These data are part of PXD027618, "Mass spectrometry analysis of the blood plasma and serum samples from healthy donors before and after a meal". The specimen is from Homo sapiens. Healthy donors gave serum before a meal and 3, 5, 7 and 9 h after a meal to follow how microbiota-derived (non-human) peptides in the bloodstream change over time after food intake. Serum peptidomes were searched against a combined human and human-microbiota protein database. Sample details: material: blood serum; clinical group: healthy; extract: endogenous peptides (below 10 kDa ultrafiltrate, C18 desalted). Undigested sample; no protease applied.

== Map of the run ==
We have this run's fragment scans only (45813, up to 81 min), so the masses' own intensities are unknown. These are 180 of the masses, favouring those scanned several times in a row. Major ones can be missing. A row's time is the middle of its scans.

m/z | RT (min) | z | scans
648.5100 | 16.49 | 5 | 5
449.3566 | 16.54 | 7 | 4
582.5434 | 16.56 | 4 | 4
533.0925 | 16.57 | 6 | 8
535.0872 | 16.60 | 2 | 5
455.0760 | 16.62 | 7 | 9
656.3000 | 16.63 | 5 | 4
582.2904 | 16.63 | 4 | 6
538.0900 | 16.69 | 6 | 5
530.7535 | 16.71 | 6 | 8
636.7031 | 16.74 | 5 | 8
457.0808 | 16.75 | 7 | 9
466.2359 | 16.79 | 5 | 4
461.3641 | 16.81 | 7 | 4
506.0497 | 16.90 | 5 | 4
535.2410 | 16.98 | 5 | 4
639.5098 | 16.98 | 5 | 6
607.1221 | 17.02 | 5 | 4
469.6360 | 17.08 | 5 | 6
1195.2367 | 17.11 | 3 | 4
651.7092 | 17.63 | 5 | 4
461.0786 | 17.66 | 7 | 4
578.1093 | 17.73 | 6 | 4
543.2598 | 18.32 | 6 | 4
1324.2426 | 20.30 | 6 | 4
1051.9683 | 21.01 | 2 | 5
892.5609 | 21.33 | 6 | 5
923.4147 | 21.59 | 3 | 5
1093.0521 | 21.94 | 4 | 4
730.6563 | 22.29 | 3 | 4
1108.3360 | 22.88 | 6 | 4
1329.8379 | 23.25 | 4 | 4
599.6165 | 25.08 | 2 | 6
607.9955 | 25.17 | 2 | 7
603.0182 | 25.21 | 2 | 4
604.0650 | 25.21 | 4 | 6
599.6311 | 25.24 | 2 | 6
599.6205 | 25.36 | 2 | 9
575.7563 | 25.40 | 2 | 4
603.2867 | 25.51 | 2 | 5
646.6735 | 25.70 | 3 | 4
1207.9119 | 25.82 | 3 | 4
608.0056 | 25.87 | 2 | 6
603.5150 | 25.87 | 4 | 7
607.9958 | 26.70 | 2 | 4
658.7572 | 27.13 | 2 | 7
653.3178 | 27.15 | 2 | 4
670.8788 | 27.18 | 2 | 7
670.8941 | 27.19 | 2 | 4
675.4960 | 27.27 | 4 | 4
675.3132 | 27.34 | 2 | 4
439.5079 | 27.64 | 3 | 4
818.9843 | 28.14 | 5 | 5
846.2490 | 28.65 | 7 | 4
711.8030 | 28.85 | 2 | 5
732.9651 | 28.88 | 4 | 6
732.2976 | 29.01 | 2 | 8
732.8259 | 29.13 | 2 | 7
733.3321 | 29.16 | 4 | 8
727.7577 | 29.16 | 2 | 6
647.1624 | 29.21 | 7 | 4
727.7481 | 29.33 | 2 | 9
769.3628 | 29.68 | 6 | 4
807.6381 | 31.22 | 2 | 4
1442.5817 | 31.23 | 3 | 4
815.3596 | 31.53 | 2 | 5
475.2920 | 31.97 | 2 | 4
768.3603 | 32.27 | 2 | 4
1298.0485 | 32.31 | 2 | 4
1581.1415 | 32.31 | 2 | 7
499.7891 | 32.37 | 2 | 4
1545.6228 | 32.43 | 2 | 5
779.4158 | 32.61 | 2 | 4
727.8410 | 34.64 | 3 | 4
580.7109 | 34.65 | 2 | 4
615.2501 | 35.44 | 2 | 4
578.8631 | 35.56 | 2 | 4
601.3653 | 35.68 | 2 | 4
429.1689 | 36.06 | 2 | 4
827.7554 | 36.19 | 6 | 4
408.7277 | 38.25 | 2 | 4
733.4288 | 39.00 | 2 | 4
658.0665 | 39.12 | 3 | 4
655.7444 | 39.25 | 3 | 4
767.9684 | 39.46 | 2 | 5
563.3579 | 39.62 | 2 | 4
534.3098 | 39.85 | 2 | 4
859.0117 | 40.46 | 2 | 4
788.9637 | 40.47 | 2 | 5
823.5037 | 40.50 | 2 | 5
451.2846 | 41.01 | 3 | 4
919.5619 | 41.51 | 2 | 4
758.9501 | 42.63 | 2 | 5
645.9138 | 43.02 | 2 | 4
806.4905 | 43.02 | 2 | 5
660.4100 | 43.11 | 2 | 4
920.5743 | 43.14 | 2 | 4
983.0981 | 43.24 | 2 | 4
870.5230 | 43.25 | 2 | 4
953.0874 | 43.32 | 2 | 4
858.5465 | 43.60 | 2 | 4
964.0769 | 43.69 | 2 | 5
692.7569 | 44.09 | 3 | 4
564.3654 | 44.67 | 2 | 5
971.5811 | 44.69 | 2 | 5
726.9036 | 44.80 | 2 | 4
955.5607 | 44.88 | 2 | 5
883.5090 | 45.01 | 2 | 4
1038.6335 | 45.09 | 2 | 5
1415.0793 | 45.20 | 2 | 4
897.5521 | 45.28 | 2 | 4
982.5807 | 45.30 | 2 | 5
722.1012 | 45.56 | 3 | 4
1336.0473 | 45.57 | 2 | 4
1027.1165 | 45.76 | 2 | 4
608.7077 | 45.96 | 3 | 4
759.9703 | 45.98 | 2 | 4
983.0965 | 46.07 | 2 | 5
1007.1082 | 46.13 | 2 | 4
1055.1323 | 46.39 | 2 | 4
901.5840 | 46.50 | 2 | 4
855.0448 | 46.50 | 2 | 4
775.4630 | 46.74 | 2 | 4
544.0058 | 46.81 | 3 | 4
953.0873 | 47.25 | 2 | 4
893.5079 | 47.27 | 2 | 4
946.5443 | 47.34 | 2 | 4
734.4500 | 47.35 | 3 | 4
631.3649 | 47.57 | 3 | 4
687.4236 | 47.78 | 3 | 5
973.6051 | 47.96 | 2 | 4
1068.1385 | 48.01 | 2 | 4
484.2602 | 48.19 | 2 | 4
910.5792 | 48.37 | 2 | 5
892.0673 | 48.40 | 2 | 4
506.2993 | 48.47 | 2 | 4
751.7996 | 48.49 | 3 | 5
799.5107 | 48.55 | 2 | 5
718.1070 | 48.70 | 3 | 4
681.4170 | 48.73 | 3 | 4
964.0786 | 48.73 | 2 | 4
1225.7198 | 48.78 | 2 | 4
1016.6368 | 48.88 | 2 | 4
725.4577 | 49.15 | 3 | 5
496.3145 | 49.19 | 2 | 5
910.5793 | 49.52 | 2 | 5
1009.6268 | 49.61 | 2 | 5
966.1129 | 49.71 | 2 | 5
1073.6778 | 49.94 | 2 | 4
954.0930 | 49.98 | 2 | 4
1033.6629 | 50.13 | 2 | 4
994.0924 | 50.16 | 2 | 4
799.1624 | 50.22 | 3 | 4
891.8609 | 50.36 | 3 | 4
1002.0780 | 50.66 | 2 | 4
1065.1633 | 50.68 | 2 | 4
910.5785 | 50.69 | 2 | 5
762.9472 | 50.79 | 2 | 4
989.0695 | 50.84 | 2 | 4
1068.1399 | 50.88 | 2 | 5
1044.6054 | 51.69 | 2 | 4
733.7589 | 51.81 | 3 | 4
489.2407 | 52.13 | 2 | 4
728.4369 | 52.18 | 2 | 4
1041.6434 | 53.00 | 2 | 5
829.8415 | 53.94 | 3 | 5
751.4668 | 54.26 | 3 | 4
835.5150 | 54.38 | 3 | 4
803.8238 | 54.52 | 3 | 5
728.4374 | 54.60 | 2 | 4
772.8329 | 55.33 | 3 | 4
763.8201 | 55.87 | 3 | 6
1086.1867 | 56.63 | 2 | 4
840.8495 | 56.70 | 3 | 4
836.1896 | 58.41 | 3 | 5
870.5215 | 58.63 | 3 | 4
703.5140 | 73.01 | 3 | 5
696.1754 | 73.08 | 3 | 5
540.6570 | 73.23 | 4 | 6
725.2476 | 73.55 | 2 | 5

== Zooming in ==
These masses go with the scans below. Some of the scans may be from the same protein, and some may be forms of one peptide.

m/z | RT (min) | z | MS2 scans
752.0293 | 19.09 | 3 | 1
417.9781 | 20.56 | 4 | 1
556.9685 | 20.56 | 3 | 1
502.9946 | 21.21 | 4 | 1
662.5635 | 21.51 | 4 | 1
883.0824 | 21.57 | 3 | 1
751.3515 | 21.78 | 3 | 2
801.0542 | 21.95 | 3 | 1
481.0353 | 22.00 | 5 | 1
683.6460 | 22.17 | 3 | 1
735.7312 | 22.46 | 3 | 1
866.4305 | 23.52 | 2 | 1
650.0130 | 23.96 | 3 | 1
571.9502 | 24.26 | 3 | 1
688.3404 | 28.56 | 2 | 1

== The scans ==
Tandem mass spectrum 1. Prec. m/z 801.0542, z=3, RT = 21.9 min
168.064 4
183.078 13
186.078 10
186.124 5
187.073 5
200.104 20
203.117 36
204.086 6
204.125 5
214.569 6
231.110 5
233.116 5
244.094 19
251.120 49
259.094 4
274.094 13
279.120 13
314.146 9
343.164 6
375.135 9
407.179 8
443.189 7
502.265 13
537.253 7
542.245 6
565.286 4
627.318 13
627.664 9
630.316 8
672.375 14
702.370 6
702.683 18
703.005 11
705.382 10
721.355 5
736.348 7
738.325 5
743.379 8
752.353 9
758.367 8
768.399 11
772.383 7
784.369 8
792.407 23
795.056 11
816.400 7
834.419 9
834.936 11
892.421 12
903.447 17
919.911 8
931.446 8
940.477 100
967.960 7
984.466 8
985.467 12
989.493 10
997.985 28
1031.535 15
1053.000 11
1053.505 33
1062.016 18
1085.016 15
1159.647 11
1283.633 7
Labelled peaks: 502.27 (y4), 816.40 (y7 +SQV), 903.45 (y8 +S), 1031.54 (y9 +K), 1159.65 (y10 +K), 705.38 (y12(2+) +HL), 834.42 (y14(2+) +EE), 940.48 (y16(2+) +PD), 997.99 (y17(2+) +D), 1062.02 (y18(2+) +Q), 279.12 (b2 +FM), 407.18 (b3 +Q), 931.45 (y16-H2O(2+)), 989.49 (y17-NH3(2+)), 1053.00 (y18-H2O(2+)), 1053.51 (y18-NH3(2+)), 784.37 (b13-H2O(2+)), 892.42 (b15-NH3(2+)), 251.12 (a2), 795.06 (precursor-H2O(3+)), 244.09 (internal QD), 259.09 (internal EE), 375.14 (internal MQD)
Proposed peptide: FMQDPDEEHLKKSSQVPRTE
Chance of being right: 99%

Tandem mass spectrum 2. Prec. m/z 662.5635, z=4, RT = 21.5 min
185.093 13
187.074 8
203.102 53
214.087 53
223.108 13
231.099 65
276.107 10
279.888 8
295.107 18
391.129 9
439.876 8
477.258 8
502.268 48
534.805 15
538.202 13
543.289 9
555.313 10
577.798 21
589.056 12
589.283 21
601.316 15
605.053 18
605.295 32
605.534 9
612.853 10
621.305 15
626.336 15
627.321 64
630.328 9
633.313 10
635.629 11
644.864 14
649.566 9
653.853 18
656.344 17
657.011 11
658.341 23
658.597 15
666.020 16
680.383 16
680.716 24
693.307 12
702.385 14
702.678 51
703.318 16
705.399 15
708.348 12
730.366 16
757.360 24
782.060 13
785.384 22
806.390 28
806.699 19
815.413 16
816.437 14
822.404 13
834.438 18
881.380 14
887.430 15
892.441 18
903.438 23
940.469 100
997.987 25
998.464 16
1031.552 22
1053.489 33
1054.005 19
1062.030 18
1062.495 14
Against scan 1, this peptide measures about 246.08 Da heavier. Shared peaks include that scan's y4, y8, y9, y14(2+), y16(2+), y17(2+) and y18(2+).
Labelled peaks: 203.10 (y3(2+) +RTE), 502.27 (y4 +P), 601.32 (y5 +V), 816.44 (y7 +SQ), 903.44 (y8 +S), 1031.55 (y9 +K), 705.40 (y12(2+) +HLK), 834.44 (y14(2+) +EE), 940.47 (y16(2+) +PD), 627.32 (y16(3+)), 997.99 (y17(2+) +D), 1062.03 (y18(2+) +Q), 708.35 (y18(3+)), 757.36 (y19(3+) +M(ox)), 806.39 (y20(3+) +F), 231.10 (b2 +TE), 1053.49 (y18-NH3(2+)), 295.11 (internal FM(ox)), 391.13 (internal M(ox)QD), 538.20 (internal FM(ox)QD), 1054.01 (y18-NH3(2+) 13C)
Proposed peptide: TEFM(ox)QDPDEEHLKKSSQVPRTE
Chance of being right: 99%

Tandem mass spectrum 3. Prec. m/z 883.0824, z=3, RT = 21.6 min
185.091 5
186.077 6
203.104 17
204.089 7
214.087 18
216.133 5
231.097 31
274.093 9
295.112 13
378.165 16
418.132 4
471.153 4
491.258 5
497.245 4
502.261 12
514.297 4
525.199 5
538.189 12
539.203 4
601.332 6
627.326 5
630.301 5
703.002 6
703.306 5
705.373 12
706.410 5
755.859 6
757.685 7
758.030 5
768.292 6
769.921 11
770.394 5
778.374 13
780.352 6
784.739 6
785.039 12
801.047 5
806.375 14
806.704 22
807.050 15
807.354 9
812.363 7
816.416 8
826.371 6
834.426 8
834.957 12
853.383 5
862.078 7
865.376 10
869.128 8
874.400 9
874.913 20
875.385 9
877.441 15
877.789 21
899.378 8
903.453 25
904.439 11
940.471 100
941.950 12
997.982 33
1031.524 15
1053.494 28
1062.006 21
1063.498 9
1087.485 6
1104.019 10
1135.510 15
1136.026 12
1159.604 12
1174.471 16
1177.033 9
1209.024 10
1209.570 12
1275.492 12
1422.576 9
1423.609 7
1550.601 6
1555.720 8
The same neutral mass as scan 2, at another charge and at about the same time. The peaks in common include scan 2's y3(2+), y4, y8, y14(2+), y16(2+), y17(2+), y18(2+) and y20(3+).
Labelled peaks: 203.10 (y3(2+) +RTE), 502.26 (y4 +P), 601.33 (y5 +V), 816.42 (y7 +SQ), 903.45 (y8 +S), 1031.52 (y9 +K), 1159.60 (y10 +K), 705.37 (y12(2+) +HL), 769.92 (y13(2+) +E), 834.43 (y14(2+) +E), 940.47 (y16(2+) +PD), 997.98 (y17(2+) +D), 1062.01 (y18(2+) +Q), 1135.51 (y19(2+) +M(ox)), 1209.02 (y20(2+) +F), 806.38 (y20(3+)), 231.10 (b2 +TE), 378.17 (b3 +F), 525.20 (b4 +M(ox)), 768.29 (b6 +QD), 1053.49 (y18-NH3(2+)), 216.13 (internal KS), 295.11 (internal FM(ox)), 538.19 (internal FM(ox)QD), 806.70 (y20(3+) 13C), 807.05 (y20(3+) 13C2), 1136.03 (y19(2+) 13C)
Proposed peptide: TEFM(ox)QDPDEEHLKKSSQVPRTE
Chance of being right: 99%

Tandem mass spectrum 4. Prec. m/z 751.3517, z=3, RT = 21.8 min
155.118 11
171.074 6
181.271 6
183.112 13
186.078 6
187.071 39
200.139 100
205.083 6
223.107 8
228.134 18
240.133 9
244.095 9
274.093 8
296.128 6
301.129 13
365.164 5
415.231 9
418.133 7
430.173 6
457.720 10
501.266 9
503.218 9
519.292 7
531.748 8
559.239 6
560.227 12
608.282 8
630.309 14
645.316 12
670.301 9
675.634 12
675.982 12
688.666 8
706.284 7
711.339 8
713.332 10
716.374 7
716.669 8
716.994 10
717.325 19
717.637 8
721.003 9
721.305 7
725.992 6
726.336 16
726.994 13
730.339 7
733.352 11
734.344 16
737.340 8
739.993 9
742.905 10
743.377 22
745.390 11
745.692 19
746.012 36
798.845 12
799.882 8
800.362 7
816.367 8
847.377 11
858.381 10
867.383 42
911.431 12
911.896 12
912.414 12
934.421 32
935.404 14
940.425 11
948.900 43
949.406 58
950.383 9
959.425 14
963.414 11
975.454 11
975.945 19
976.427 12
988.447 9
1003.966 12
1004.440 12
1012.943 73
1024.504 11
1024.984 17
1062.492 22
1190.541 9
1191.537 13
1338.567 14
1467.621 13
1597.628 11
Labelled peaks: 205.08 (y2 +EG), 503.22 (y6), 560.23 (y7 +G), 847.38 (y9 +RM), 934.42 (y10 +S), 1062.49 (y11 +K), 531.75 (y11(2+)), 1191.54 (y12 +E), 1338.57 (y13 +F), 1467.62 (y14 +E), 734.34 (y14(2+)), 798.85 (y15(2+) +E), 867.38 (y16(2+) +H), 948.90 (y17(2+) +Y), 1012.94 (y18(2+) +K), 675.63 (y18(3+)), 713.33 (y19(3+) +I), 228.13 (b2 +NI), 519.29 (b4 +KY), 457.72 (b7(2+) +HEE), 1190.54 (b9 +FE), 1024.50 (b18(2+)), 187.07 (y2-H2O), 244.10 (y3-H2O), 858.38 (y16-H2O(2+)), 940.43 (y17-NH3(2+)), 1003.97 (y18-H2O(2+)), 1004.44 (y18-NH3(2+)), 501.27 (b4-H2O), 200.14 (a2), 745.69 (precursor-NH3(3+)), 301.13 (internal YH), 430.17 (internal YHE), 949.41 (y17(2+) 13C)
Proposed peptide: NIKYHEEFEKSRMGPSGGEG
Chance of being right: 99%

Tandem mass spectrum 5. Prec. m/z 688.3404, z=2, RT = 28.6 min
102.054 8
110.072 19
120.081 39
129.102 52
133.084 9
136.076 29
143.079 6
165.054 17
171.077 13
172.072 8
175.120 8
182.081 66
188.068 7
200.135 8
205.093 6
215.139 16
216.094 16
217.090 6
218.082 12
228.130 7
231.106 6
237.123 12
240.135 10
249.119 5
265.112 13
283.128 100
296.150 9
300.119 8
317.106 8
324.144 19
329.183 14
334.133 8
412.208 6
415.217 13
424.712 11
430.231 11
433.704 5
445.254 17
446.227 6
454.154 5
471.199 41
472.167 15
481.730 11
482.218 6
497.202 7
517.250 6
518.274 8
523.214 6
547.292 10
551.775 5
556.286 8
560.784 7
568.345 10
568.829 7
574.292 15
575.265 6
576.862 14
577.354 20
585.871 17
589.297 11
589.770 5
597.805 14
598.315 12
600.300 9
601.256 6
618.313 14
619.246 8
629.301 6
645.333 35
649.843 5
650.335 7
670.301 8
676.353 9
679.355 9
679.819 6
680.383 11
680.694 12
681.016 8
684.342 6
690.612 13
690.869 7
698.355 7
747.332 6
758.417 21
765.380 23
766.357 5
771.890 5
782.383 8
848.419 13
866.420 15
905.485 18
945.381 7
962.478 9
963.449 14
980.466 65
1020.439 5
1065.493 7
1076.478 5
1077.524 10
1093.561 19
Labelled peaks: 182.08 (y1 +Y), 283.13 (y2 +T), 329.18 (b3 +KEA), 430.23 (b4 +T), 517.25 (b5 +S), 618.31 (b6 +T), 765.38 (b7 +F), 866.42 (b8 +T), 980.47 (b9 +N), 1093.56 (b10 +I), 547.29 (b10(2+)), 597.81 (b11(2+) +T), 265.11 (y2-H2O), 240.14 (b2-H2O), 412.21 (b4-H2O), 600.30 (b6-H2O), 848.42 (b8-H2O), 424.71 (b8-H2O(2+)), 962.48 (b9-H2O), 963.45 (b9-NH3), 481.73 (b9-H2O(2+)), 482.22 (b9-NH3(2+)), 589.30 (b11-NH3(2+)), 679.36 (precursor-H2O(2+)), 679.82 (precursor-NH3(2+)), 215.14 (internal IT), 102.05 (Imm-E), 120.08 (Imm-F), 136.08 (Imm-Y), 598.32 (b11(2+) 13C)
Proposed peptide: KEATSTFTNITY
Chance of being right: 99%

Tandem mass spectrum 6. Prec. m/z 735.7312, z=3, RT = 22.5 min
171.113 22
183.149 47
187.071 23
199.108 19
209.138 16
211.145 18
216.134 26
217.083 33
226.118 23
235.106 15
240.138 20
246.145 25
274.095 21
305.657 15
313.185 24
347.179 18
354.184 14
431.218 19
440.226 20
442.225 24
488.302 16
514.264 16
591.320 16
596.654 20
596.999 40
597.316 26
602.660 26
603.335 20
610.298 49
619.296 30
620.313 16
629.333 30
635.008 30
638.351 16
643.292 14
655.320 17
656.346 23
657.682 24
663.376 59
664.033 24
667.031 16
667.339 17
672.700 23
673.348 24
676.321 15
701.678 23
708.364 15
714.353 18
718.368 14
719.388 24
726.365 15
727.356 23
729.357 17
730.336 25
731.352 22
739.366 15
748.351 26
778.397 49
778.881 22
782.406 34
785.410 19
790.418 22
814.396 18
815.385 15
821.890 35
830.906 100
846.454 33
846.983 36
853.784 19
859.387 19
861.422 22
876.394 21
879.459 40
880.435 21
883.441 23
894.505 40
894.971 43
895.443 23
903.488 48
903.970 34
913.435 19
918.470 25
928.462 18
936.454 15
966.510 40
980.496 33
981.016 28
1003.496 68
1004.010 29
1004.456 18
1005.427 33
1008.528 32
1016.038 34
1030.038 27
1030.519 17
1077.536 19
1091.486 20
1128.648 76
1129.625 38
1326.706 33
Labelled peaks: 246.15 (y2 +VQ), 790.42 (y7), 918.47 (y8 +Q), 1128.65 (y10 +PL), 1326.71 (y12 +PT), 610.30 (b5), 305.66 (b5(2+)), 354.18 (b6(2+) +P), 778.40 (b7 +A), 879.46 (b8 +T), 440.23 (b8(2+)), 1077.54 (b10 +PT), 708.36 (b13(2+) +PLQ), 880.44 (b16(2+) +SRT), 980.50 (b18(2+) +SI), 1030.04 (b19(2+) +V), 240.14 (b2-H2O), 861.42 (b8-H2O), 431.22 (b8-H2O(2+))
Proposed peptide: TRHSQPATPTPLQSRTSIVQ
Chance of being right: 99%

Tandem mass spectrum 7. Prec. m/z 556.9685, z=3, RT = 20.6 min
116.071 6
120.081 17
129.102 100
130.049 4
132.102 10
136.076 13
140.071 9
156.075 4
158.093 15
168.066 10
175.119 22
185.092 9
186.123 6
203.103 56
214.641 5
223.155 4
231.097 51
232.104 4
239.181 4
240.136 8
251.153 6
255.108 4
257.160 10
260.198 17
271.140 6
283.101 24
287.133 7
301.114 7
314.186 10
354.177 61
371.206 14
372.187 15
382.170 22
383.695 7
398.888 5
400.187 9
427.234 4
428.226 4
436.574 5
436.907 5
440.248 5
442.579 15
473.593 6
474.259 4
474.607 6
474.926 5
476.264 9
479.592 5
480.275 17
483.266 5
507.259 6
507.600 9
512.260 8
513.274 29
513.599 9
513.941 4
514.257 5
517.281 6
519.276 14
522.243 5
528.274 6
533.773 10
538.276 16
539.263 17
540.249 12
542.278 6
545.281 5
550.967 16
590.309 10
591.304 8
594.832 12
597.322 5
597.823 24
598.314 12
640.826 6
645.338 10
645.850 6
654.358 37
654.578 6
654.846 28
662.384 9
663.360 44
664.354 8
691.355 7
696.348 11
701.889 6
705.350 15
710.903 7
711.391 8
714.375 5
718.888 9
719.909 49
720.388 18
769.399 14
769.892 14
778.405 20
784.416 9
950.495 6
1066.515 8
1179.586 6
Labelled peaks: 132.10 (y1 +L), 260.20 (y2 +K), 476.26 (y4 +SE), 591.30 (y5 +D), 594.83 (y10(2+)), 663.36 (y11(2+) +H), 442.58 (y11(3+)), 719.91 (y12(2+) +L), 480.28 (y12(3+)), 784.42 (y13(2+) +E), 231.10 (b2 +TE), 383.70 (b6(2+)), 440.25 (b7(2+) +L), 950.50 (b8 +A), 597.32 (b10(2+) +KD), 640.83 (b11(2+) +S), 705.35 (b12(2+) +E), 769.40 (b13(2+) +K), 186.12 (y3-H2O(2+)), 654.36 (y11-H2O(2+)), 654.85 (y11-NH3(2+)), 710.90 (y12-H2O(2+)), 711.39 (y12-NH3(2+)), 696.35 (b12-H2O(2+)), 203.10 (a2), 550.97 (precursor-H2O(3+)), 232.10 (b2 13C), 769.89 (b13(2+) 13C)
Proposed peptide: TELHERLAKDSEKL
Chance of being right: 99%

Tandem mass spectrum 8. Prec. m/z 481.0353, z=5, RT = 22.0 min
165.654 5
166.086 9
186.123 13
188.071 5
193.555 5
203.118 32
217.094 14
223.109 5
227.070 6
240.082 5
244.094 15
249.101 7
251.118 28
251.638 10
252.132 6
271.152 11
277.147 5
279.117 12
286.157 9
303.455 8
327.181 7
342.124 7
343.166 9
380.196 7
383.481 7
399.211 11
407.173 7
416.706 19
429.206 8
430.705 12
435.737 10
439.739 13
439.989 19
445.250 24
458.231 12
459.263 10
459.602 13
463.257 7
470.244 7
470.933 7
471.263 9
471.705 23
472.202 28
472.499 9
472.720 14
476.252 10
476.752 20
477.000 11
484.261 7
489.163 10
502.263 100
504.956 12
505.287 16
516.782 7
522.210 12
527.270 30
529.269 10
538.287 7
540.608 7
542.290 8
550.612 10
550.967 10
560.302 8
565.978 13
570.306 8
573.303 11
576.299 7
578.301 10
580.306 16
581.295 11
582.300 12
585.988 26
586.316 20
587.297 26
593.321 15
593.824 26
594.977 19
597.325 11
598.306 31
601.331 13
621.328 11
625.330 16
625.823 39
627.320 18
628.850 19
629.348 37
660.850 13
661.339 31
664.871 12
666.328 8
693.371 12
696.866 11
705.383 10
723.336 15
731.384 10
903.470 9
The same neutral mass as scan 1, in a different charge state and at about the same time. Recurring here: that scan's b2, b3, y4 and y12(2+).
Labelled peaks: 249.10 (y2 +TE), 502.26 (y4 +PR), 251.64 (y4(2+)), 601.33 (y5 +V), 903.47 (y8 +SSQ), 580.31 (y10(2+) +KK), 705.38 (y12(2+) +HL), 594.98 (y15(3+) +DEE), 627.32 (y16(3+) +P), 279.12 (b2 +FM), 407.17 (b3 +Q), 522.21 (b4 +D), 529.27 (b13(3+)), 666.33 (b17(3+)), 484.26 (y4-H2O), 696.87 (y12-NH3(2+)), 251.12 (a2), 380.20 (internal EHL)
Proposed peptide: FMQDPDEEHLKKSSQVPRTE
Chance of being right: 99%

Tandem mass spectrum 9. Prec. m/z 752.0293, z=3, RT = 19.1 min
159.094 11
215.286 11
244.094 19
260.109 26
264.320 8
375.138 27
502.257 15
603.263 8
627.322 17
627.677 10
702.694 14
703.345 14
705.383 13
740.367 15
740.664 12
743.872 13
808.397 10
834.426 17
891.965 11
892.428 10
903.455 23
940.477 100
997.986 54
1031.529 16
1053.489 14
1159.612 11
Against scan 8, this peptide measures about 147.07 Da lighter. Recurring here: scan 8's y4, y8, y12(2+) and y16(3+). Shifted by that mass: scan 8's b4 to 375.14 (b3 here).
Labelled peaks: 502.26 (y4), 903.46 (y8), 1031.53 (y9 +K), 1159.61 (y10 +K), 705.38 (y12(2+) +HL), 834.43 (y14(2+) +EE), 891.97 (y15(2+) +D), 940.48 (y16(2+) +P), 627.32 (y16(3+)), 997.99 (y17(2+) +D), 260.11 (b2 +MQ), 375.14 (b3 +D), 1053.49 (y18-NH3(2+)), 603.26 (b10-H2O(2+)), 244.09 (internal QD)
Proposed peptide: MQDPDEEHLKKSSQVPRTE
Chance of being right: 99%

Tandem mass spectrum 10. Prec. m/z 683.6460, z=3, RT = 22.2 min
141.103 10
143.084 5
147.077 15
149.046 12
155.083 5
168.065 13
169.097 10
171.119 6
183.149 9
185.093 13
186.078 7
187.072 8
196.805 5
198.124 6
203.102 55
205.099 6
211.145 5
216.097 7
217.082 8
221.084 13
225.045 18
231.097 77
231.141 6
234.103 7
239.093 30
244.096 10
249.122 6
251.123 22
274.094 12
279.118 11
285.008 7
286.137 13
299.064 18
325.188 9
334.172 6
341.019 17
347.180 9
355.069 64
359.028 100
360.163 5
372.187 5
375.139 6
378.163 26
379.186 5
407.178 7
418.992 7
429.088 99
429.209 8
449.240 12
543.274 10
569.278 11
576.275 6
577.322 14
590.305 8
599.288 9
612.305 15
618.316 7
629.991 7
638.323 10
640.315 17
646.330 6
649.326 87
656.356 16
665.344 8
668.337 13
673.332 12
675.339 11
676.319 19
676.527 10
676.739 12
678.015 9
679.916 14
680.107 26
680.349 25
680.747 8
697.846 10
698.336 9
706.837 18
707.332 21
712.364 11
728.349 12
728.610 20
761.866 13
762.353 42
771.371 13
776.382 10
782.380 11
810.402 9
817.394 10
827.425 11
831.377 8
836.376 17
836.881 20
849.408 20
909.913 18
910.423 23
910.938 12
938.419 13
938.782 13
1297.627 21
Labelled peaks: 147.08 (y1 +Q), 234.10 (y2 +S), 449.24 (y4 +KS), 577.32 (y5 +K), 543.27 (y9(2+)), 1297.63 (y11 +PD), 649.33 (y11(2+)), 706.84 (y12(2+) +D), 836.38 (y14(2+) +MQ), 909.91 (y15(2+) +F), 231.10 (b2 +TE), 378.16 (b3 +F), 216.10 (y2-H2O), 217.08 (y2-NH3), 640.32 (y11-H2O(2+)), 697.85 (y12-H2O(2+)), 698.34 (y12-NH3(2+)), 761.87 (y13-H2O(2+)), 762.35 (y13-NH3(2+)), 360.16 (b3-H2O), 203.10 (a2), 407.18 (internal FMQ), 707.33 (y12(2+) 13C), 836.88 (y14(2+) 13C), 910.42 (y15(2+) 13C), 910.94 (y15(2+) 13C2)
Proposed peptide: TEFMQDPDEEHLKKSSQ
Chance of being right: 99%

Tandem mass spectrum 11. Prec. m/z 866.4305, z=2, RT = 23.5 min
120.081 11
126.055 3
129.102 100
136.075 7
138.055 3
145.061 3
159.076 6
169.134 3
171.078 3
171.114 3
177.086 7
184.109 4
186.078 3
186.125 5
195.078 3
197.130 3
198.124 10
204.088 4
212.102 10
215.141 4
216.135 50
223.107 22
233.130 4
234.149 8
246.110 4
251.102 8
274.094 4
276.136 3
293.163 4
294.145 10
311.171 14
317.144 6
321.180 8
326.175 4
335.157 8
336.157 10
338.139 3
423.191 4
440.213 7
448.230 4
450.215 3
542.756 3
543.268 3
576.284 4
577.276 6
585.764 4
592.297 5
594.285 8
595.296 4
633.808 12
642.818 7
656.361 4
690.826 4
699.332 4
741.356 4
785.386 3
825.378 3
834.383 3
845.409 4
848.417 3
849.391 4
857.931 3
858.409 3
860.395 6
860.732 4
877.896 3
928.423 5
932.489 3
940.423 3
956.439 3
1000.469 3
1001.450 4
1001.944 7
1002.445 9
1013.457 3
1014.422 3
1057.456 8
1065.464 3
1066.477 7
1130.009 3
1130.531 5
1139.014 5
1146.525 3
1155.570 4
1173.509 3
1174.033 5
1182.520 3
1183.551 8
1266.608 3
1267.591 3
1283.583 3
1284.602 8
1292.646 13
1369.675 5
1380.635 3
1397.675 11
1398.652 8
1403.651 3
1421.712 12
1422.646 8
Labelled peaks: 177.09 (y2 +SA), 335.16 (y4 +TG), 448.23 (y5 +I), 932.49 (y9), 1292.65 (y13), 1421.71 (y14 +E), 212.10 (b2 +NP), 311.17 (b3 +V), 440.21 (b4 +E), 956.44 (b9), 542.76 (b10(2+) +Q), 1183.55 (b11 +V), 592.30 (b11(2+)), 1284.60 (b12 +T), 642.82 (b12(2+)), 1397.68 (b13 +I), 699.33 (b13(2+)), 159.08 (y2-H2O), 317.14 (y4-H2O), 1403.65 (y14-H2O), 195.08 (b2-NH3), 293.16 (b3-H2O), 294.15 (b3-NH3), 423.19 (b4-NH3), 1066.48 (b10-H2O), 1266.61 (b12-H2O), 1267.59 (b12-NH3), 633.81 (b12-H2O(2+)), 1380.64 (b13-NH3), 690.83 (b13-NH3(2+)), 741.36 (b14-NH3(2+)), 184.11 (a2), 1155.57 (a11), 857.93 (precursor-NH3(2+)), 246.11 (internal GST), 326.18 (internal PVE)
Proposed peptide: NPVEGSTDRQVTITGSA
Chance of being right: 99%
Probable second peptide in the scan: SYSKQFTSSTSYNRGDSTFESKS/3 at m/z 865.39, with 234.15 (y2), 251.10 (b2), 321.18 (y3), 338.14 (b3), 450.22 (y4), 594.29 (b5)

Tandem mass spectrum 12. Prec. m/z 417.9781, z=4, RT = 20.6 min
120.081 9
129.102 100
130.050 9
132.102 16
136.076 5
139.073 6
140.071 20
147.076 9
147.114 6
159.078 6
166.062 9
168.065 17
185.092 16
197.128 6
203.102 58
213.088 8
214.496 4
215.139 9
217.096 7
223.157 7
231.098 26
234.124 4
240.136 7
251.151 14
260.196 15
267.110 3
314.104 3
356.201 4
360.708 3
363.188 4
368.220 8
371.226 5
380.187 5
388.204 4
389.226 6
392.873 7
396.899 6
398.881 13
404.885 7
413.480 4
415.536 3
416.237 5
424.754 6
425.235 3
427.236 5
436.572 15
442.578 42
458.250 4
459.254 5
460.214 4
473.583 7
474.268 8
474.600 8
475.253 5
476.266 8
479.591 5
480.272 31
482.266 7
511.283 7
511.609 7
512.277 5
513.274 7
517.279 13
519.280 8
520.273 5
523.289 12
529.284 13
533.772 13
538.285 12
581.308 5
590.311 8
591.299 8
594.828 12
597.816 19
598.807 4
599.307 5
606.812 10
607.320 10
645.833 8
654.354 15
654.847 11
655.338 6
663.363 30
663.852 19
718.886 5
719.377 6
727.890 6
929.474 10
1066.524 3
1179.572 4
The same neutral mass as scan 7, at another charge and at about the same time. The peaks in common include that scan's y1, y2, y4, y5, y10(2+), y11(2+), y11(3+) and y12(3+).
Labelled peaks: 132.10 (y1 +L), 260.20 (y2 +K), 389.23 (y3 +E), 476.27 (y4 +S), 591.30 (y5 +D), 719.38 (y6 +K), 594.83 (y10(2+)), 396.90 (y10(3+)), 663.36 (y11(2+) +H), 442.58 (y11(3+)), 480.27 (y12(3+) +L), 523.29 (y13(3+) +E), 231.10 (b2 +TE), 513.27 (b13(3+)), 371.23 (y3-H2O), 458.25 (y4-H2O), 459.25 (y4-NH3), 654.35 (y11-H2O(2+)), 654.85 (y11-NH3(2+)), 213.09 (b2-H2O), 203.10 (a2), 413.48 (precursor-H2O(4+)), 380.19 (internal ELH), 655.34 (y11-NH3(2+) 13C)
Proposed peptide: TELHERLAKDSEKL
Chance of being right: 99%

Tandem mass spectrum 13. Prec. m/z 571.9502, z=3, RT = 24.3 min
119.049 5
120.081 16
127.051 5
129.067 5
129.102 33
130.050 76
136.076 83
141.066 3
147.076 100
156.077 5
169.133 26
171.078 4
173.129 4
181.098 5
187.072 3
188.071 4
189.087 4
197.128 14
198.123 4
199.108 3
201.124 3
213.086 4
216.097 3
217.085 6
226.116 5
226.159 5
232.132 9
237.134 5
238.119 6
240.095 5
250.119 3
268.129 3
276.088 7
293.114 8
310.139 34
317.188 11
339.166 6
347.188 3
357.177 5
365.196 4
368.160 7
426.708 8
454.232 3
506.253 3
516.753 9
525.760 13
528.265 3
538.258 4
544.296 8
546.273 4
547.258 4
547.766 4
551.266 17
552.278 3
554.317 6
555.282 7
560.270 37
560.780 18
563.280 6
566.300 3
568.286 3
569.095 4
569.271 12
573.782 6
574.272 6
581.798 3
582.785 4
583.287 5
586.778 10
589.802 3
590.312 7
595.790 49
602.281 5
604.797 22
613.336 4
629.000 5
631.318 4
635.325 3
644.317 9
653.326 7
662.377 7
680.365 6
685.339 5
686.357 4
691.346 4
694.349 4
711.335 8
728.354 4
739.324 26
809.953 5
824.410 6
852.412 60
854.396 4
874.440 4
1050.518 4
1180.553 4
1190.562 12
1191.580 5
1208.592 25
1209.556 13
Labelled peaks: 147.08 (y1 +Q), 310.14 (y2 +Y), 506.25 (y4 +PV), 240.10 (b2 +(pyro)-QQ), 368.16 (b3 +Q), 602.28 (b5 +PH), 739.32 (b6 +H), 852.41 (b7 +I), 426.71 (b7(2+)), 1050.52 (b9 +PT), 525.76 (b9(2+)), 569.27 (b10(2+) +S), 1208.59 (b11 +A), 604.80 (b11(2+)), 653.33 (b12(2+) +P), 129.07 (y1-H2O), 130.05 (y1-NH3), 293.11 (y2-NH3), 560.27 (y5-NH3), 547.77 (y10-H2O(2+)), 516.75 (b9-H2O(2+)), 560.78 (b10-NH3(2+)), 1190.56 (b11-H2O), 1191.58 (b11-NH3), 595.79 (b11-H2O(2+)), 644.32 (b12-H2O(2+)), 694.35 (b13-NH3(2+)), 574.27 (a5), 711.34 (a6), 824.41 (a7), 169.13 (internal PV-CO), 171.08 (internal TS-H2O), 181.10 (internal PT-H2O), 189.09 (internal TS), 197.13 (internal PV), 198.12 (internal QP-CO), 199.11 (internal PT), 226.12 (internal QP), 357.18 (internal PTSA), 454.23 (internal PTSAP), 136.08 (Imm-Y)
Proposed peptide: (pyro)-QQQPHHIPTSAPVYQ
Chance of being right: 99%

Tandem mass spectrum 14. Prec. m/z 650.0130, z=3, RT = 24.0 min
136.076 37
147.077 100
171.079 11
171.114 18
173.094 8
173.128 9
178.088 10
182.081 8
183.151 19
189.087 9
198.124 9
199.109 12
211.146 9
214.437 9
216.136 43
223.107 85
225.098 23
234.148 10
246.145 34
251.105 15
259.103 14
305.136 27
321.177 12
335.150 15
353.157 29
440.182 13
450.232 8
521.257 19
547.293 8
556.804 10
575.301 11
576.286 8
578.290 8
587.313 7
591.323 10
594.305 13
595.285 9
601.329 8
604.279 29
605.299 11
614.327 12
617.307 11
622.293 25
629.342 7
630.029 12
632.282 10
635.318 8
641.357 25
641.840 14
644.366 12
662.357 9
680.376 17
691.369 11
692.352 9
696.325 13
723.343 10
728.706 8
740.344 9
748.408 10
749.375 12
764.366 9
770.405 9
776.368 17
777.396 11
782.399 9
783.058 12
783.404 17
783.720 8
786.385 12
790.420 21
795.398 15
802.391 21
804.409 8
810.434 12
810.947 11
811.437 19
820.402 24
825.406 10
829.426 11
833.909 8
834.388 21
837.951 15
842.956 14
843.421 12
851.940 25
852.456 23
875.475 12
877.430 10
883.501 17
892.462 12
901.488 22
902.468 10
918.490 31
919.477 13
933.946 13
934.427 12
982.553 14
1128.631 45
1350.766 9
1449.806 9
Against scan 6, the neutral mass is about 257.15 Da lighter. Recurring here: that scan's y2, y7, y8 and y10. Shifted by that mass: scan 6's b8 to 622.29 (b6 here).
Labelled peaks: 147.08 (y1 +Q), 246.15 (y2 +V), 547.29 (y5 +TSI), 790.42 (y7 +SR), 918.49 (y8 +Q), 1128.63 (y10 +PL), 225.10 (b2 +HS), 353.16 (b3 +Q), 521.26 (b5 +PA), 622.29 (b6 +T), 820.40 (b8 +PT), 795.40 (b15(2+)), 851.94 (b16(2+) +I), 901.49 (b17(2+) +V), 335.15 (b3-H2O), 604.28 (b6-H2O), 802.39 (b8-H2O), 450.23 (b9-H2O(2+)), 614.33 (b12-H2O(2+)), 692.35 (b13-H2O(2+)), 786.39 (b15-H2O(2+)), 842.96 (b16-H2O(2+)), 843.42 (b16-NH3(2+)), 892.46 (b17-H2O(2+)), 594.31 (a6), 852.46 (b16(2+) 13C)
Proposed peptide: HSQPATPTPLQSRTSIVQ
Chance of being right: 99%

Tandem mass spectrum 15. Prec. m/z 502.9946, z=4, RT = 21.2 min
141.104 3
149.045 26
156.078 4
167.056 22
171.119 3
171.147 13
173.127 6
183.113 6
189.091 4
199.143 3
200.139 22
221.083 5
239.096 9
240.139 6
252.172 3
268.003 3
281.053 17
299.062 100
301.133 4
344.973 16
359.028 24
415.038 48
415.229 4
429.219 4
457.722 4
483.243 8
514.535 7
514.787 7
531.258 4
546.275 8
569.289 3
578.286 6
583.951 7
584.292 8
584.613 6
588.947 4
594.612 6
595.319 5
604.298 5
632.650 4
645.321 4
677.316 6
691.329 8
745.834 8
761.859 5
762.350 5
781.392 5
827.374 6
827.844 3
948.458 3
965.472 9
Against scan 4, the neutral mass is about 243.08 Da lighter. The peaks in common include scan 4's b7(2+). Shifted by that mass, divided by the ion's charge: scan 4's y9 to 604.30 (y6 here), y10 to 691.33 (y7 here), y12 to 948.46 (y9 here), y15(2+) to 677.32 (y12(2+) here), y16(2+) to 745.83 (y13(2+) here).
Labelled peaks: 604.30 (y6), 691.33 (y7 +S), 948.46 (y9 +EK), 677.32 (y12(2+) +EEF), 745.83 (y13(2+) +H), 827.37 (y14(2+) +Y), 594.61 (y15(3+) +K), 457.72 (b7(2+)), 531.26 (b8(2+) +F), 781.39 (b12(2+)), 583.95 (b14(3+) +MG), 645.32 (b16(3+) +PS), 200.14 (a2), 584.29 (b14(3+) 13C)
Proposed peptide: NIKYHEEFEKSRMGPSG
Chance of being right: 99%

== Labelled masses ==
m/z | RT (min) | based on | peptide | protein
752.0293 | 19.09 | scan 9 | MQDPDEEHLKKSSQVPRTE | PDLIM7
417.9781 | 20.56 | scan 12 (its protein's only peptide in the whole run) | TELHERLAKDSEKL | APOA4 (rests on one peptide)
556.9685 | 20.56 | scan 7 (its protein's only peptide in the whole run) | TELHERLAKDSEKL | APOA4 (rests on one peptide)
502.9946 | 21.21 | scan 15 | NIKYHEEFEKSRMGPSG | LASP1
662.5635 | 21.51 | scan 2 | TEFM(ox)QDPDEEHLKKSSQVPRTE | PDLIM7
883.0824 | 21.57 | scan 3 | TEFM(ox)QDPDEEHLKKSSQVPRTE | PDLIM7
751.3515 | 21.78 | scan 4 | NIKYHEEFEKSRMGPSGGEG | LASP1
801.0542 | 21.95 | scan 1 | FMQDPDEEHLKKSSQVPRTE | PDLIM7
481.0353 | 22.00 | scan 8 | FMQDPDEEHLKKSSQVPRTE | PDLIM7
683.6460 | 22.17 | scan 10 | TEFMQDPDEEHLKKSSQ | PDLIM7
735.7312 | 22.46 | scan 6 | TRHSQPATPTPLQSRTSIVQ | PDLIM7
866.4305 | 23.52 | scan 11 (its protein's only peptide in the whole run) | NPVEGSTDRQVTITGSA | PCBP2 (rests on one peptide)
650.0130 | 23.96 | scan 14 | HSQPATPTPLQSRTSIVQ | PDLIM7
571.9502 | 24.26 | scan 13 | (pyro)-QQQPHHIPTSAPVYQ | LASP1
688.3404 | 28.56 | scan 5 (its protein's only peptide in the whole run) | KEATSTFTNITY | ITGB3 (rests on one peptide)

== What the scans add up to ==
- Scans 1, 2, 3, 6, 8, 9, 10 and 14: 6 peptides of PDZ and LIM domain protein 7 (PDLIM7, Q9NR12). These scans cover residues 176-197 and 244-263 of its 457 residues.
- Scans 4, 13 and 15: 3 peptides of LIM and SH3 domain protein 1 (LASP1, Q14847). These scans cover residues 119-138 and 158-172 of its 261 residues.